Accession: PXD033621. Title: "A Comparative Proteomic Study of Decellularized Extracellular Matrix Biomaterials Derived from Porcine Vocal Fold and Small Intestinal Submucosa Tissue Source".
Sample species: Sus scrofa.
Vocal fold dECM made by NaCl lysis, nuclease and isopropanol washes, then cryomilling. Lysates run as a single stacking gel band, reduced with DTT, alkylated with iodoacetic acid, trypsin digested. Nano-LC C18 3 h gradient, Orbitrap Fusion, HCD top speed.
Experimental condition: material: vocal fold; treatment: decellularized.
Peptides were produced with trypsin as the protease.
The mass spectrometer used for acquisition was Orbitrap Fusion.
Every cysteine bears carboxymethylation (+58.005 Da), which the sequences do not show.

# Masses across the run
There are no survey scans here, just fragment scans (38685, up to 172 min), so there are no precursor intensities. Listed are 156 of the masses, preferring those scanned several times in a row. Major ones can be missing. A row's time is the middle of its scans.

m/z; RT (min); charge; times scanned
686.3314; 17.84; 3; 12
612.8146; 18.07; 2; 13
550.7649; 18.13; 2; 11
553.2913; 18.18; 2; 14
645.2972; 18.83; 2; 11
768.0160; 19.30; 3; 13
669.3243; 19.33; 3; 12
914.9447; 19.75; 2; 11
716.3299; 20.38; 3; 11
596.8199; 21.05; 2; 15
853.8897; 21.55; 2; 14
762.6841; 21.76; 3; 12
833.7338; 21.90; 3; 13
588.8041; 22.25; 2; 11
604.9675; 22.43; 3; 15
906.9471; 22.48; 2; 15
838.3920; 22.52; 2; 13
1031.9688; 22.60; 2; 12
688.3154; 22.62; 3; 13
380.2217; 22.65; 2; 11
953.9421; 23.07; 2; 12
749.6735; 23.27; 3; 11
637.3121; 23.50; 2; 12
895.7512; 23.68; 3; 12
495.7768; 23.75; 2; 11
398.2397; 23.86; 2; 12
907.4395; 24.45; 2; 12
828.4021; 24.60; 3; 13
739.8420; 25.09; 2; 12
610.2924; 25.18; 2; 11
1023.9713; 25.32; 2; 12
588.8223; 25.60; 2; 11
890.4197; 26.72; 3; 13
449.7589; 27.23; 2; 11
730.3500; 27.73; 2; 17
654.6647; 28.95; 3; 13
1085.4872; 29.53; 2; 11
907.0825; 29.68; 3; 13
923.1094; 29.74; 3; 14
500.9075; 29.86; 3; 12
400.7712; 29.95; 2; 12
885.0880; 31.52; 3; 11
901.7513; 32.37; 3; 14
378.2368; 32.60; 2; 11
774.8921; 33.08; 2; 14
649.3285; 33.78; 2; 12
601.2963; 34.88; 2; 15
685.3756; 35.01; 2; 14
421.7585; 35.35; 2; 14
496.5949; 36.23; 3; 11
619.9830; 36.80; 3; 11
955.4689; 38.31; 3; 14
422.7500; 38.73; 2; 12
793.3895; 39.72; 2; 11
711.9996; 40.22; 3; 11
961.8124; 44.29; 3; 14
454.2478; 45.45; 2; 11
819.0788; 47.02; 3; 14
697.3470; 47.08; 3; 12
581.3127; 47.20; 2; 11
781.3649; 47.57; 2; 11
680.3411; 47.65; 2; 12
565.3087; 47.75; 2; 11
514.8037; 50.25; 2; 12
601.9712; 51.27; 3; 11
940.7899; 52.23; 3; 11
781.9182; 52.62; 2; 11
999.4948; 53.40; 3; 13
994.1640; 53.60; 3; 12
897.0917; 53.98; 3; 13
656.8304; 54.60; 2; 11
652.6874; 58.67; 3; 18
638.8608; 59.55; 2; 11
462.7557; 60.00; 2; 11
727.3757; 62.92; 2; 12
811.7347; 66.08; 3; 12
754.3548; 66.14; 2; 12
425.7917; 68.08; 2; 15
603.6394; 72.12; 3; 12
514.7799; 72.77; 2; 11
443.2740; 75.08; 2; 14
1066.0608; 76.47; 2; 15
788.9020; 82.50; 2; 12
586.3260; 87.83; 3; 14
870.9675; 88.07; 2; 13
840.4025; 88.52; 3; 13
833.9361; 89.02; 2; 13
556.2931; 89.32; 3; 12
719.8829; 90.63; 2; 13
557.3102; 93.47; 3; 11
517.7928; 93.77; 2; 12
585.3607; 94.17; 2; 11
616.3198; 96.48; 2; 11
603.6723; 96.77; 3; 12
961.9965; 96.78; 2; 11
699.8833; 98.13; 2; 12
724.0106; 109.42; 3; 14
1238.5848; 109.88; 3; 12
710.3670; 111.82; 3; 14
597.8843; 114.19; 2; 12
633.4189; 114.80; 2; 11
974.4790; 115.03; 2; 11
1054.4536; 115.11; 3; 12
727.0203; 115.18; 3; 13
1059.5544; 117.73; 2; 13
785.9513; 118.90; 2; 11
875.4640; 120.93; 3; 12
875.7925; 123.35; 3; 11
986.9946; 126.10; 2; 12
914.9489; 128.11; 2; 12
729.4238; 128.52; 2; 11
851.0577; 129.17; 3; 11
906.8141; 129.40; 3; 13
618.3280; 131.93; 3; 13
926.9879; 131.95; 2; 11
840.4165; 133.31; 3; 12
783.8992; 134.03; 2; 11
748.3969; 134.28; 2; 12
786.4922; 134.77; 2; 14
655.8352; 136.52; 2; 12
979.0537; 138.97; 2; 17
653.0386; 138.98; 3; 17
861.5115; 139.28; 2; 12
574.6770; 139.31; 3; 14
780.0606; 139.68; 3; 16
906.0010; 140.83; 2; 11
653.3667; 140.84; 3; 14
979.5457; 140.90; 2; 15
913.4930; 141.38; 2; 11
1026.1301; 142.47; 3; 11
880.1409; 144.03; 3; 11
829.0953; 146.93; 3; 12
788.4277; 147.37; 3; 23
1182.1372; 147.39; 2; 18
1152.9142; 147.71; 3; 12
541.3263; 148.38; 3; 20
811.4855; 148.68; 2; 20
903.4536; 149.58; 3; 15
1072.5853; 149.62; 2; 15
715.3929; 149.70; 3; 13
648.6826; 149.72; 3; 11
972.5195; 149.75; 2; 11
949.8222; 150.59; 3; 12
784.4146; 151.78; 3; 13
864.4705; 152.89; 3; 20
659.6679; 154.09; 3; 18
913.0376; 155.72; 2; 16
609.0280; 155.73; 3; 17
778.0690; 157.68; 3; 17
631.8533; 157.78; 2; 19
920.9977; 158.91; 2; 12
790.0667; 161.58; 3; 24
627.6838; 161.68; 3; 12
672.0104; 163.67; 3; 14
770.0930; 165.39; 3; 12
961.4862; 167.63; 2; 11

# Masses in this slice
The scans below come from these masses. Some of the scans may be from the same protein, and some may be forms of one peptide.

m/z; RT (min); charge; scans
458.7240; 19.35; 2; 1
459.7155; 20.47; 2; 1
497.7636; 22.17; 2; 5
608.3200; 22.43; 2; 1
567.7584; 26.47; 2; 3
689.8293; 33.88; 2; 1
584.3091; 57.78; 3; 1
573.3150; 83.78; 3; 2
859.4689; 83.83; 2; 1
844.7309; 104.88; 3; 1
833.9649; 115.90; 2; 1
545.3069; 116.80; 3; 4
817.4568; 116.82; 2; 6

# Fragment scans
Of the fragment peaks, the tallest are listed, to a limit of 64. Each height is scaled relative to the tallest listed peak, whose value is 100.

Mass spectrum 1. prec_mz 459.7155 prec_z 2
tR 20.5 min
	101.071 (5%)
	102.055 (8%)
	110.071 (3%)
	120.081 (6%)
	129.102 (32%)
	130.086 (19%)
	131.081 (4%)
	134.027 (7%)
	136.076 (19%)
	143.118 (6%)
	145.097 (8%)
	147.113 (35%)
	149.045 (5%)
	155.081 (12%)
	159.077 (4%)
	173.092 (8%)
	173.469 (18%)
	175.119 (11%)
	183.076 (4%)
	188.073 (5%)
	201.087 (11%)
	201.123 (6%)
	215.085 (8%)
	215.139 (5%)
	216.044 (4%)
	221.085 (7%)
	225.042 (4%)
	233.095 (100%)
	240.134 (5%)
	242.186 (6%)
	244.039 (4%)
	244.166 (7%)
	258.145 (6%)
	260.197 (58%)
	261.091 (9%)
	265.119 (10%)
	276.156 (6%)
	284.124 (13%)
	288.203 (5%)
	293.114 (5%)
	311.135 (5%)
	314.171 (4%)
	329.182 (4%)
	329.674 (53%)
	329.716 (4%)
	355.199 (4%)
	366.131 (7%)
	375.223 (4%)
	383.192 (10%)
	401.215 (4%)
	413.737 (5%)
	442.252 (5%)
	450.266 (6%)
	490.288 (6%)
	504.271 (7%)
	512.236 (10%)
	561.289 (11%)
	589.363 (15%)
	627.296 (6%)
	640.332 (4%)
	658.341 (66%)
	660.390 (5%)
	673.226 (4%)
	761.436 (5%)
Rank 1: CVPGEVEK 99%
From: Nidogen-1 (NID1, F1RGY5)
Ion assignments: 102.055: immonium E | 129.102: y1-H2O | 130.086: y1-NH3 | 134.027: a1 | 147.113: y1 | 155.081: internal-PG | 233.095: a2 | 258.145: y2-H2O | 261.091: b2 | 276.156: y2 | 284.124: internal-PGE | 329.674: y6 2+ | 375.223: y3 | 383.192: internal-VPGE | 504.271: y4 | 512.236: internal-PGEVE | 561.289: y5 | 640.332: y6-H2O | 658.341: y6

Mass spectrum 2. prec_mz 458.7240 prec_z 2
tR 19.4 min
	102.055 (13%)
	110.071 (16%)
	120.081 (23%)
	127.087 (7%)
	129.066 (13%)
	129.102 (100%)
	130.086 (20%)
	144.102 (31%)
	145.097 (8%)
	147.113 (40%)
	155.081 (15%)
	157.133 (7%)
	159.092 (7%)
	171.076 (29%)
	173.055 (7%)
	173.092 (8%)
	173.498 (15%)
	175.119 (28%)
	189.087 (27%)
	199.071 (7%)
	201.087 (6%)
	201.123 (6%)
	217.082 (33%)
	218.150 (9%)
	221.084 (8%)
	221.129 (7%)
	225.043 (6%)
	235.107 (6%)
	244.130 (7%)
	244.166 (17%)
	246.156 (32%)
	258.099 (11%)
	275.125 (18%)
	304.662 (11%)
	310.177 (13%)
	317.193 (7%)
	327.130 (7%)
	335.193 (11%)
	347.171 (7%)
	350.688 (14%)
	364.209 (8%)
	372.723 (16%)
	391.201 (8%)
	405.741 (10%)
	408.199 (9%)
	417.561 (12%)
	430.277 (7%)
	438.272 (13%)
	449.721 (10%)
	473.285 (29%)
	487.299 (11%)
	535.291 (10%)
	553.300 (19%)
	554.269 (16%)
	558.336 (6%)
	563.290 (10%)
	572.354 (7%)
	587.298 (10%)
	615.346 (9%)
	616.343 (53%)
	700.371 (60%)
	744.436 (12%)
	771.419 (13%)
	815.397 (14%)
Rank 1: TDFDKYK 99%
From: Isocitrate dehydrogenase [NADP], mitochondrial (IDH2, P33198)
Ion assignments: 120.081: immonium F | 129.102: y1-H2O | 130.086: y1-NH3 | 147.113: y1 | 189.087: a2 | 199.071: b2-H2O | 217.082: b2 | 310.177: y2 | 350.688: y5 2+ | 391.201: internal-FDK | 408.199: y6 2+ | 438.272: y3 | 449.721: parent-H2O 2+ | 535.291: y4-H2O | 553.300: y4 | 700.371: y5 | 815.397: y6

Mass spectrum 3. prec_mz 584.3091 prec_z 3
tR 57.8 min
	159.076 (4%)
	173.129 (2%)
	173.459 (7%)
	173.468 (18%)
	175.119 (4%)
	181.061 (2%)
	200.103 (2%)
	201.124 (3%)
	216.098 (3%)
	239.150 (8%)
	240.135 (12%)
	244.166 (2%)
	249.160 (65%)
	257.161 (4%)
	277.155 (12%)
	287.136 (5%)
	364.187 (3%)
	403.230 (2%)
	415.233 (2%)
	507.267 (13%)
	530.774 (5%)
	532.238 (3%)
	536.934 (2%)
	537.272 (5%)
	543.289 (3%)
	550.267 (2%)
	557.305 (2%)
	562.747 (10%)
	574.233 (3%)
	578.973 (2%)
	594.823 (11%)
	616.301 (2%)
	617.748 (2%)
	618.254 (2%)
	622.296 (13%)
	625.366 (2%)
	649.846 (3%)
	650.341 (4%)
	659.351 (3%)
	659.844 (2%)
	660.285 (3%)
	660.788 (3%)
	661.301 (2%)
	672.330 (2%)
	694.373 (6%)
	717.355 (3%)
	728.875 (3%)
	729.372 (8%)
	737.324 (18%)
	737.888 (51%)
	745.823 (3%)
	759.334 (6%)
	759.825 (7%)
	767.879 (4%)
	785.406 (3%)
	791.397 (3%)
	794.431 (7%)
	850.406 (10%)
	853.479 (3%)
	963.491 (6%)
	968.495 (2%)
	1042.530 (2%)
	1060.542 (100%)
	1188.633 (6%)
Rank 1: YLSAQKPLLDDGQFR 99%
From: Carnitine O-palmitoyltransferase 2, mitochondrial (A0A8D1I9E8)
Ion assignments: 159.076: internal-SA | 173.129: internal-LS-CO | 175.119: y1 | 200.103: internal-AQ | 201.124: internal-LS | 249.160: a2 | 257.161: internal-QK | 277.155: b2 | 287.136: internal-SAQ | 364.187: b3 | 415.233: internal-SAQK | 507.267: y4 | 530.774: y9 2+ | 594.823: y10 2+ | 622.296: y5 | 649.846: y11-H2O 2+ | 650.341: y11-NH3 2+ | 694.373: y12 2+ | 728.875: y13-H2O 2+ | 729.372: y13-NH3 2+ | 737.324: y6 | 737.888: y13 2+ | 794.431: y14 2+ | 850.406: y7 | 963.491: y8 | 1042.530: y9-H2O | 1060.542: y9 | 1188.633: y10

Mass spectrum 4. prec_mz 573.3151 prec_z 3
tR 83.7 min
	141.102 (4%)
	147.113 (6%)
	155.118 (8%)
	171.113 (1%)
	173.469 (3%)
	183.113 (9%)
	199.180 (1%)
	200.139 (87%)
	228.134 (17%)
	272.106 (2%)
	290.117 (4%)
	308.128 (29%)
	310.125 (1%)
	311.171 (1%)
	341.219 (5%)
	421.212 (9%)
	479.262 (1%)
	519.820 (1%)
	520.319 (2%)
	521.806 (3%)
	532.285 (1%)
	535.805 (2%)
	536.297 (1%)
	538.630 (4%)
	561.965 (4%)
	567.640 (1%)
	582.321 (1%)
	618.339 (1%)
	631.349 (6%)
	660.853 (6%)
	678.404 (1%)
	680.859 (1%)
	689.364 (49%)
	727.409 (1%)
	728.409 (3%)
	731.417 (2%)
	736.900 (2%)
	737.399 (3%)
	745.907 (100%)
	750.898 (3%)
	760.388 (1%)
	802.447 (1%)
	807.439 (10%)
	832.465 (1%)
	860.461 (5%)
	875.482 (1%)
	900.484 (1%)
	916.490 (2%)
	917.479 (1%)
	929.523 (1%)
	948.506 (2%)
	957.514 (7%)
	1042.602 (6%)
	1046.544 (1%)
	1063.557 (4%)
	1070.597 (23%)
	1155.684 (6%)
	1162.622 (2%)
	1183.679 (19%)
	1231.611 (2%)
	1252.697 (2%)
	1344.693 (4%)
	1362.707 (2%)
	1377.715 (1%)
Rank 1: NILGGTVFREPIICK 99%
From: Isocitrate dehydrogenase [NADP], mitochondrial (IDH2, P33198)
Ion assignments: 147.113: y1 | 171.113: internal-LG | 200.139: a2 | 228.134: b2 | 290.117: y2-H2O | 308.128: y2 | 341.219: b3 | 421.212: y3 | 532.285: y8 2+ | 567.640: parent-NH3 3+ | 631.349: y5 | 660.853: y11 2+ | 689.364: y12 2+ | 736.900: y13-H2O 2+ | 737.399: y13-NH3 2+ | 745.907: y13 2+ | 760.388: y6 | 802.447: b8 | 916.490: y7 | 1046.544: y8-NH3 | 1063.557: y8 | 1162.622: y9 | 1377.715: y12

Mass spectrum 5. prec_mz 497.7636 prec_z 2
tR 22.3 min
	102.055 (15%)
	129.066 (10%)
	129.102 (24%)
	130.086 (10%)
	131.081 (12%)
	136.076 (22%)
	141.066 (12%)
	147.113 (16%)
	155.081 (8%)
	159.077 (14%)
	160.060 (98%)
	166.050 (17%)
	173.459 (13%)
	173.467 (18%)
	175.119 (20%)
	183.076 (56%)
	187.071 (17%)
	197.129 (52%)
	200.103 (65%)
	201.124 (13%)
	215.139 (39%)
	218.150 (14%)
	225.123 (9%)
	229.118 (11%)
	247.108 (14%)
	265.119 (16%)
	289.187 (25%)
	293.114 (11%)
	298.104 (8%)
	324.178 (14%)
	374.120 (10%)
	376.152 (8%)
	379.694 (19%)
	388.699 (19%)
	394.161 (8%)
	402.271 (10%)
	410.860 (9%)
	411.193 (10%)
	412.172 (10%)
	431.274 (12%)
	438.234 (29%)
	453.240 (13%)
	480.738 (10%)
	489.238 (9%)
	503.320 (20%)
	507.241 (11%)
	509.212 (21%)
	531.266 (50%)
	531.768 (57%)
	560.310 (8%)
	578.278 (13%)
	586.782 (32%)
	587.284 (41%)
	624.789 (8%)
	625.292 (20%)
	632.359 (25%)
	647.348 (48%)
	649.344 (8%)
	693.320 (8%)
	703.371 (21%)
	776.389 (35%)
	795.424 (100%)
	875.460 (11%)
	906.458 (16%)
Rank 1: AQYETIAAK 99%
From: Desmin (DES, P02540)
Ion assignments: 102.055: immonium E | 129.102: y1-H2O | 130.086: y1-NH3 | 136.076: immonium Y | 147.113: y1 | 183.076: b2-NH3 | 200.103: b2 | 201.124: y2-NH3 | 218.150: y2 | 289.187: y3 | 376.152: internal-YET-H2O | 394.161: internal-YET | 402.271: y4 | 453.240: y8-H2O 2+ | 503.320: y5 | 507.241: internal-YETI | 632.359: y6 | 795.424: y7 | 906.458: y8-NH3

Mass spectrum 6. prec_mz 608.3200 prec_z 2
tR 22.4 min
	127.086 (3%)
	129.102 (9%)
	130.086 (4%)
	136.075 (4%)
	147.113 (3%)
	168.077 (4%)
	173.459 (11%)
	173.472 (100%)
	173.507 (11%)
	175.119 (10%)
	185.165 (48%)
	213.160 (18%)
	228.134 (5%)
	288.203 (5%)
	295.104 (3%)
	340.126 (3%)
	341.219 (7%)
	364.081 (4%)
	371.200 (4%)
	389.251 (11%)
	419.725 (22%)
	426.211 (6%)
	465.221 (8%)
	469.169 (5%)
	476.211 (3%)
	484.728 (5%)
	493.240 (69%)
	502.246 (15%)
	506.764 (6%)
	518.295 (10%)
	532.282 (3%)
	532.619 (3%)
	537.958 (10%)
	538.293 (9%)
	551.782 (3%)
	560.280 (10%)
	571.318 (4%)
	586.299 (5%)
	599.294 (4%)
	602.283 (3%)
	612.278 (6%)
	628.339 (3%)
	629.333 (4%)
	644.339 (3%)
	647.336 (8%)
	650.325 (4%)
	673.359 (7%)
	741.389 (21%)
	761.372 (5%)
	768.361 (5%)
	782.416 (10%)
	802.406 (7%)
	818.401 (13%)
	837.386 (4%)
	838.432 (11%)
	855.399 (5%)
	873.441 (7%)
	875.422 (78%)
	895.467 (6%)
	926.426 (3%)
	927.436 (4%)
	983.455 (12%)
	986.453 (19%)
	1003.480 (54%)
Rank 1: LVQGGNEETLR 99%
From: Carnitine O-palmitoyltransferase 2, mitochondrial (A0A8D1I9E8)
Ion assignments: 175.119: y1 | 185.165: a2 | 213.160: b2 | 228.134: internal-VQ | 288.203: y2 | 341.219: b3 | 389.251: y3 | 493.240: y9-H2O 2+ | 502.246: y9 2+ | 518.295: y4 | 551.782: y10 2+ | 647.336: y5 | 761.372: y6 | 818.401: y7 | 875.422: y8 | 986.453: y9-NH3 | 1003.480: y9
Probable second peptide in the scan: AAAEAELGEAQR (2+, m/z 608.30): 560.280: y5 | 673.359: y6 | 802.406: y7 | 873.441: y8

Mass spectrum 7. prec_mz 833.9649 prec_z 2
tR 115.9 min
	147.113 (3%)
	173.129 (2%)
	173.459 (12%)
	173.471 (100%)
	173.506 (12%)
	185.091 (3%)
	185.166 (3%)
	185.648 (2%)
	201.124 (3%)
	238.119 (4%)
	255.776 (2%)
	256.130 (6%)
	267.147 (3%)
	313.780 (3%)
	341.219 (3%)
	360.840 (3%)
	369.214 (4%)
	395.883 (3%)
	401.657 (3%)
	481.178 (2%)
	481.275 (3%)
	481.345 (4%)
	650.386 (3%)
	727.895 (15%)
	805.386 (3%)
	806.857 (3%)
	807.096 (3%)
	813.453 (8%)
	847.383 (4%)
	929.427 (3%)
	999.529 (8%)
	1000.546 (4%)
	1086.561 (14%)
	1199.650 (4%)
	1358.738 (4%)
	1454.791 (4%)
Rank 1: LVPSALSWYGAYLVK 99%
From: Carnitine O-palmitoyltransferase 2, mitochondrial (A0A8D1I9E8)
Ion assignments: 147.113: y1 | 185.166: a2 | 238.119: internal-PSA-H2O | 256.130: internal-PSA | 369.214: internal-PSAL | 650.386: y6 | 727.895: y13 2+ | 813.453: y7 | 999.529: y8 | 1086.561: y9 | 1199.650: y10 | 1454.791: y13

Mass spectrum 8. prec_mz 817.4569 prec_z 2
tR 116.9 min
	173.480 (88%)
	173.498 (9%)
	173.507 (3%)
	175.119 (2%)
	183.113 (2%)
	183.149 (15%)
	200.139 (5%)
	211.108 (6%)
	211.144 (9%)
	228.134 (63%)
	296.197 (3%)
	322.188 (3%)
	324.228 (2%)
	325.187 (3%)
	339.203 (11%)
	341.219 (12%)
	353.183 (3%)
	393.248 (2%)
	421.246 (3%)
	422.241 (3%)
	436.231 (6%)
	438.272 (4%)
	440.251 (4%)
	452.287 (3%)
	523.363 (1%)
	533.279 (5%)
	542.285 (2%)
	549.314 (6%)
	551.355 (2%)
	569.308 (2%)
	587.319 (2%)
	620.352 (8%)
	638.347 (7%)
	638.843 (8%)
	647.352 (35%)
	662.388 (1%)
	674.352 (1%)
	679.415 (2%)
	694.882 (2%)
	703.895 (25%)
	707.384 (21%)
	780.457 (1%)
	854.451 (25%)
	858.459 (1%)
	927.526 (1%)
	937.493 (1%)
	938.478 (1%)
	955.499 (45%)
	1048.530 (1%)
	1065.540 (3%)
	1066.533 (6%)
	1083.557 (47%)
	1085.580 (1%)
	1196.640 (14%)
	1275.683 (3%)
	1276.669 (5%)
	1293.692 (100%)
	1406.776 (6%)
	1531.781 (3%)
Rank 1: INLPIQTFSALNFR 99%
From: Desmin (DES, P02540)
Ion assignments: 175.119: y1 | 183.149: internal-LP-CO | 200.139: a2 | 211.108: b2-NH3 | 211.144: internal-LP | 228.134: b2 | 322.188: y2 | 324.228: internal-LPI | 325.187: internal-NLP | 339.203: internal-PIQ | 341.219: b3 | 421.246: b4-NH3 | 436.231: y3 | 438.272: b4 | 440.251: internal-PIQT | 452.287: internal-LPIQ | 523.363: a5 | 533.279: y9-H2O 2+ | 542.285: y9 2+ | 549.314: y4 | 551.355: b5 | 587.319: internal-PIQTF | 620.352: y5 | 638.347: y11-H2O 2+ | 638.843: y11-NH3 2+ | 647.352: y11 2+ | 662.388: b6-NH3 | 674.352: internal-PIQTFS | 679.415: b6 | 694.882: y12-H2O 2+ | 703.895: y12 2+ | 707.384: y6 | 780.457: b7 | 854.451: y7 | 927.526: b8 | 937.493: y8-H2O | 938.478: y8-NH3 | 955.499: y8 | 1065.540: y9-H2O | 1066.533: y9-NH3 | 1083.557: y9 | 1196.640: y10 | 1275.683: y11-H2O | 1276.669: y11-NH3 | 1293.692: y11 | 1406.776: y12

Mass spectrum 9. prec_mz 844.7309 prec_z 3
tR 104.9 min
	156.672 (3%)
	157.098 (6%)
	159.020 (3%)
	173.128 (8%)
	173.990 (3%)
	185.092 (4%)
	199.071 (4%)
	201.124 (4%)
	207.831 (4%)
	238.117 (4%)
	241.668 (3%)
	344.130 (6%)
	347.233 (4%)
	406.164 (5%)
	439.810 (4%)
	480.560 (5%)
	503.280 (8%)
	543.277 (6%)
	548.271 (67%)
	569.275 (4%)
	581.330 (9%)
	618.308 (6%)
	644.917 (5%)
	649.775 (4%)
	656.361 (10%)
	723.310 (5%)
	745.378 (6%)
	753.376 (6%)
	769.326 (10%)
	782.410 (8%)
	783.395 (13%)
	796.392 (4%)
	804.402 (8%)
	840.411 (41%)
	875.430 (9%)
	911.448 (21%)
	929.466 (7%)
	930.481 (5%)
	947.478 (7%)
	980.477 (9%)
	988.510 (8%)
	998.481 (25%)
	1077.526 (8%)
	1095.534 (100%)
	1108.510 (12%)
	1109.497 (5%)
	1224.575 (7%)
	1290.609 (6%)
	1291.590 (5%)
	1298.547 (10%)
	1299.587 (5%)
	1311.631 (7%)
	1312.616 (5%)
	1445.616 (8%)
Rank 1: LATEQLGSFCLSEPSAGSDSFSLK 99%
From: Short/branched chain specific acyl-CoA dehydrogenase, mitochondrial (ACADSB, A0A4X1SF08)
Ion assignments: 157.098: internal-PS-CO | 173.128: internal-LS-CO | 185.092: internal-PS | 201.124: internal-LS | 347.233: y3 | 543.277: b5 | 548.271: y11 2+ | 581.330: y5 | 656.361: b6 | 782.410: b8-H2O | 783.395: y7 | 840.411: y8 | 911.448: y9 | 929.466: b9-H2O | 947.478: b9 | 980.477: y10-H2O | 998.481: y10 | 1077.526: y11-H2O | 1095.534: y11 | 1108.510: b10 | 1224.575: y12 | 1290.609: b12-H2O | 1291.590: b12-NH3

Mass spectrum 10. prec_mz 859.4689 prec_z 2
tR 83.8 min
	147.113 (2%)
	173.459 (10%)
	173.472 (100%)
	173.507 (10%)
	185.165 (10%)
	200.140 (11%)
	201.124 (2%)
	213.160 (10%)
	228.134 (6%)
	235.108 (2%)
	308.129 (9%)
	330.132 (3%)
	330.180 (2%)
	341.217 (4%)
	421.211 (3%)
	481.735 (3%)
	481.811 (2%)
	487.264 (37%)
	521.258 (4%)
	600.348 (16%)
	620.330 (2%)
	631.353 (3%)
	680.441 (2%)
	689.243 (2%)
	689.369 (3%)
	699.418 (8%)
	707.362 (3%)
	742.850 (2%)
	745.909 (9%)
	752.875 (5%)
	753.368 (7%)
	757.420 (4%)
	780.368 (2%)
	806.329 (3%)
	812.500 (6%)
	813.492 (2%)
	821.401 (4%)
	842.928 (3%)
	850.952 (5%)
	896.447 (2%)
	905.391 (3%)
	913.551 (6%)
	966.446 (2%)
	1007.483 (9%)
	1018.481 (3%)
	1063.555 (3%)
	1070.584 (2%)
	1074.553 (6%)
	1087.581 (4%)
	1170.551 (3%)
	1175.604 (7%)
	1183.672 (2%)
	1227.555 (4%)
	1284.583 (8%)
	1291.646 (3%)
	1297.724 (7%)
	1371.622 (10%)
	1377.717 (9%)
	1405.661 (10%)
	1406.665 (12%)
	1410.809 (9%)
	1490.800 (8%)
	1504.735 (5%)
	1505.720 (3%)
Same neutral mass as scan 4, in a different charge state and at about the same time. The peaks in common include scan 4's y1, y2, y3, y5, y8, y12, y12 2+ and y13 2+.
Rank 1: NILGGTVFREPIICK 99%
From: Isocitrate dehydrogenase [NADP], mitochondrial (IDH2, P33198)
Ion assignments: 147.113: y1 | 200.140: a2 | 228.134: b2 | 308.129: y2 | 341.217: b3 | 421.211: y3 | 631.353: y5 | 689.369: y12 2+ | 745.909: y13 2+ | 850.952: parent-NH3 2+ | 1063.555: y8 | 1087.581: b10 | 1297.724: b12 | 1377.717: y12 | 1410.809: b13 | 1490.800: y13

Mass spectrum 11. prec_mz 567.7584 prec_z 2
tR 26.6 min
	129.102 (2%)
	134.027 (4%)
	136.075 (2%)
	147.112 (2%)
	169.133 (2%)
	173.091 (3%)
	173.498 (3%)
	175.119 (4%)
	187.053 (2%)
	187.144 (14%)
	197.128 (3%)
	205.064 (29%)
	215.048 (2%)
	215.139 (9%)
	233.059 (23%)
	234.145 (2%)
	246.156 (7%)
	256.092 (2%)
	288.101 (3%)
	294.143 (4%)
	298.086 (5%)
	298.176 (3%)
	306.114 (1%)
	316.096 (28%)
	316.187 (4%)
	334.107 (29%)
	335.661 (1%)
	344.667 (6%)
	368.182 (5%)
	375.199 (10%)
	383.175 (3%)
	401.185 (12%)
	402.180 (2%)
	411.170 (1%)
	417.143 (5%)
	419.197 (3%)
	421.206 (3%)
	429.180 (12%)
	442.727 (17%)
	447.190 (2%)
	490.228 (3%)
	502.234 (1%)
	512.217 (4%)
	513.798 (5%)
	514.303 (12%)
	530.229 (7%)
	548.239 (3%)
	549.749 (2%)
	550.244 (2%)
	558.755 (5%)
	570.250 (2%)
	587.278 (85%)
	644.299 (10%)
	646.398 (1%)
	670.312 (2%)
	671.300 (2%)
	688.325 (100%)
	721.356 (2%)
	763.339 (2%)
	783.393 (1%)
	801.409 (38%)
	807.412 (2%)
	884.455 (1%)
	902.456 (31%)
Rank 1: CATITPDEAR 99%
From: Isocitrate dehydrogenase [NADP], mitochondrial (IDH2, P33198)
Ion assignments: 134.027: a1 | 173.091: internal-AT | 175.119: y1 | 187.144: internal-TI-CO | 197.128: internal-TI-H2O | 205.064: a2 | 215.048: b2-H2O | 215.139: internal-TI | 233.059: b2 | 246.156: y2 | 294.143: y5 2+ | 298.176: internal-TIT-H2O | 306.114: a3 | 316.096: b3-H2O | 316.187: internal-TIT | 334.107: b3 | 335.661: y6-H2O 2+ | 344.667: y6 2+ | 375.199: y3 | 419.197: a4 | 429.180: b4-H2O | 442.727: y8-H2O 2+ | 447.190: b4 | 490.228: y4 | 530.229: b5-H2O | 548.239: b5 | 558.755: parent-H2O 2+ | 570.250: y5-NH3 | 587.278: y5 | 670.312: y6-H2O | 671.300: y6-NH3 | 688.325: y6 | 783.393: y7-H2O | 801.409: y7 | 902.456: y8

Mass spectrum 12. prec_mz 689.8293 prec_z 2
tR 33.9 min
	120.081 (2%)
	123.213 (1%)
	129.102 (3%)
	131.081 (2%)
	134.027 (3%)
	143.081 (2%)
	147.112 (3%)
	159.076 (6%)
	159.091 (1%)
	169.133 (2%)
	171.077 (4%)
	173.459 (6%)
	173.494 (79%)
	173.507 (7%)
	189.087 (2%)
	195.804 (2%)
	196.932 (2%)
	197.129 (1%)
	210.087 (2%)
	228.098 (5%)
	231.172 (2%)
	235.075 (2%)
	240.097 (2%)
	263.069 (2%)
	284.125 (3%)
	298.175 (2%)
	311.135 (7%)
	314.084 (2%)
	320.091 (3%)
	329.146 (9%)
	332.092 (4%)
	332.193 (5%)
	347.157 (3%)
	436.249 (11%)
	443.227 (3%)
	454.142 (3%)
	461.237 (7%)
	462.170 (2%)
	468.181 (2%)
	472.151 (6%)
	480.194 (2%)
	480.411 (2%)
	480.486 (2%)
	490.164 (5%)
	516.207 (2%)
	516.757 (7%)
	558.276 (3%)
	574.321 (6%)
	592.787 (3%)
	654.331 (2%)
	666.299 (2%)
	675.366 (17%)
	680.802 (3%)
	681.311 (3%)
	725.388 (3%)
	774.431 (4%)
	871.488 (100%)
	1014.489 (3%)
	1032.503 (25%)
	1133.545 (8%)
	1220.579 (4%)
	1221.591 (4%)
Rank 1: ASSTCPVTLENAK 99%
From: Short/branched chain specific acyl-CoA dehydrogenase, mitochondrial (ACADSB, A0A4X1SF08)
Ion assignments: 129.102: y1-H2O | 131.081: a2 | 147.112: y1 | 159.076: b2 | 169.133: internal-PV-CO | 171.077: internal-ST-H2O | 189.087: internal-ST | 197.129: internal-PV | 228.098: b3-H2O | 235.075: internal-TC-CO | 263.069: internal-TC | 298.175: internal-PVT | 329.146: b4-H2O | 332.193: y3 | 347.157: b4 | 436.249: y8 2+ | 443.227: y4-H2O | 461.237: y4 | 490.164: b5-H2O | 516.757: y9 2+ | 558.276: y10-H2O 2+ | 574.321: y5 | 675.366: y6 | 681.311: parent-NH3 2+ | 774.431: y7 | 871.488: y8 | 1014.489: y9-H2O | 1032.503: y9 | 1133.545: y10 | 1220.579: y11 | 1221.591: y11 isotope

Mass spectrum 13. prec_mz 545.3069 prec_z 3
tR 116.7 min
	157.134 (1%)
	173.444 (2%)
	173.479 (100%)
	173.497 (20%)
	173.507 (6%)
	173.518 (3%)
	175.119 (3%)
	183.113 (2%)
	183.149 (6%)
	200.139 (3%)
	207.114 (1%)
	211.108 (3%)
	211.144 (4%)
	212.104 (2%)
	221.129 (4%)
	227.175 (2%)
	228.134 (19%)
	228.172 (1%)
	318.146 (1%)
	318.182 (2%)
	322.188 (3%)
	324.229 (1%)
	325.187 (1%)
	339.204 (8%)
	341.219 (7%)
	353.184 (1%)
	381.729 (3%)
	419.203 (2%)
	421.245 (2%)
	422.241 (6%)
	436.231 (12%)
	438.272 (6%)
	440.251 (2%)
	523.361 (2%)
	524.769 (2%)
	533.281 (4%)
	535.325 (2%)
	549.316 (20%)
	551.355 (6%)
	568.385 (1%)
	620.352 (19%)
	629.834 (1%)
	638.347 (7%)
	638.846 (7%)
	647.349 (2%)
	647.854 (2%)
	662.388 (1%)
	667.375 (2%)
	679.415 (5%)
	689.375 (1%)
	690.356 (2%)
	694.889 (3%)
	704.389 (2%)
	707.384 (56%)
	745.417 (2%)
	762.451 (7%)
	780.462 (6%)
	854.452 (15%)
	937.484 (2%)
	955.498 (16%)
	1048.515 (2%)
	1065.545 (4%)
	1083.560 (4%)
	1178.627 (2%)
Same neutral mass as scan 8, in a different charge state and at about the same time. Shared peaks include scan 8's y3, y4, y5, y6, y7, y8, y9 and y11 2+.
Rank 1: INLPIQTFSALNFR 99%
From: Desmin (DES, P02540)
Ion assignments: 175.119: y1 | 183.149: internal-LP-CO | 200.139: a2 | 211.108: b2-NH3 | 211.144: internal-LP | 228.134: b2 | 322.188: y2 | 324.229: internal-LPI | 325.187: internal-NLP | 339.204: internal-PIQ | 341.219: b3 | 419.203: y3-NH3 | 421.245: b4-NH3 | 436.231: y3 | 438.272: b4 | 440.251: internal-PIQT | 523.361: a5 | 533.281: y9-H2O 2+ | 549.316: y4 | 551.355: b5 | 620.352: y5 | 638.347: y11-H2O 2+ | 638.846: y11-H2O 2+ isotope | 647.349: y11 2+ | 647.854: y11 2+ isotope | 662.388: b6-NH3 | 679.415: b6 | 689.375: y6-H2O | 690.356: y6-NH3 | 694.889: y12-H2O 2+ | 707.384: y6 | 762.451: b7-H2O | 780.462: b7 | 854.452: y7 | 937.484: y8-H2O | 955.498: y8 | 1065.545: y9-H2O | 1083.560: y9 | 1178.627: y10-H2O

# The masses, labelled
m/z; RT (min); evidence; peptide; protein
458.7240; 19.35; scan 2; TDFDKYK; IDH2
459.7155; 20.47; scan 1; CVPGEVEK; NID1
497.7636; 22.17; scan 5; AQYETIAAK; DES
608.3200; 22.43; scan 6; LVQGGNEETLR; Carnitine O-palmitoyltransferase 2, mitochondrial (A0A8D1I9E8)
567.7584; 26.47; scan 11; CATITPDEAR; IDH2
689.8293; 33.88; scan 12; ASSTCPVTLENAK; ACADSB
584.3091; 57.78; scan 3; YLSAQKPLLDDGQFR; Carnitine O-palmitoyltransferase 2, mitochondrial (A0A8D1I9E8)
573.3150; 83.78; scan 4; NILGGTVFREPIICK; IDH2
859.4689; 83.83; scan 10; NILGGTVFREPIICK; IDH2
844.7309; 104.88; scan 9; LATEQLGSFCLSEPSAGSDSFSLK; ACADSB
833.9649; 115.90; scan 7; LVPSALSWYGAYLVK; Carnitine O-palmitoyltransferase 2, mitochondrial (A0A8D1I9E8)
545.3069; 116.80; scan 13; INLPIQTFSALNFR; DES
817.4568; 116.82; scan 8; INLPIQTFSALNFR; DES

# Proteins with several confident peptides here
- Scans 2, 4, 10 and 11: 3 peptides of Isocitrate dehydrogenase [NADP], mitochondrial (IDH2, P33198). These scans cover residues 82-91, 110-124 and 245-251 of its 421 residues.
- Scans 3, 6 and 7: 3 peptides of Carnitine O-palmitoyltransferase 2, mitochondrial (A0A8D1I9E8). These scans cover residues 64-78, 194-208 and 306-316 of its 658 residues.
- Scans 5, 8 and 13: 2 peptides of Desmin (DES, P02540). These scans cover residues 280-288 and 417-430 of its 471 residues.
- Scans 9 and 12: 2 peptides of Short/branched chain specific acyl-CoA dehydrogenase, mitochondrial (ACADSB, A0A4X1SF08). These scans cover residues 206-229 and 297-309 of its 472 residues.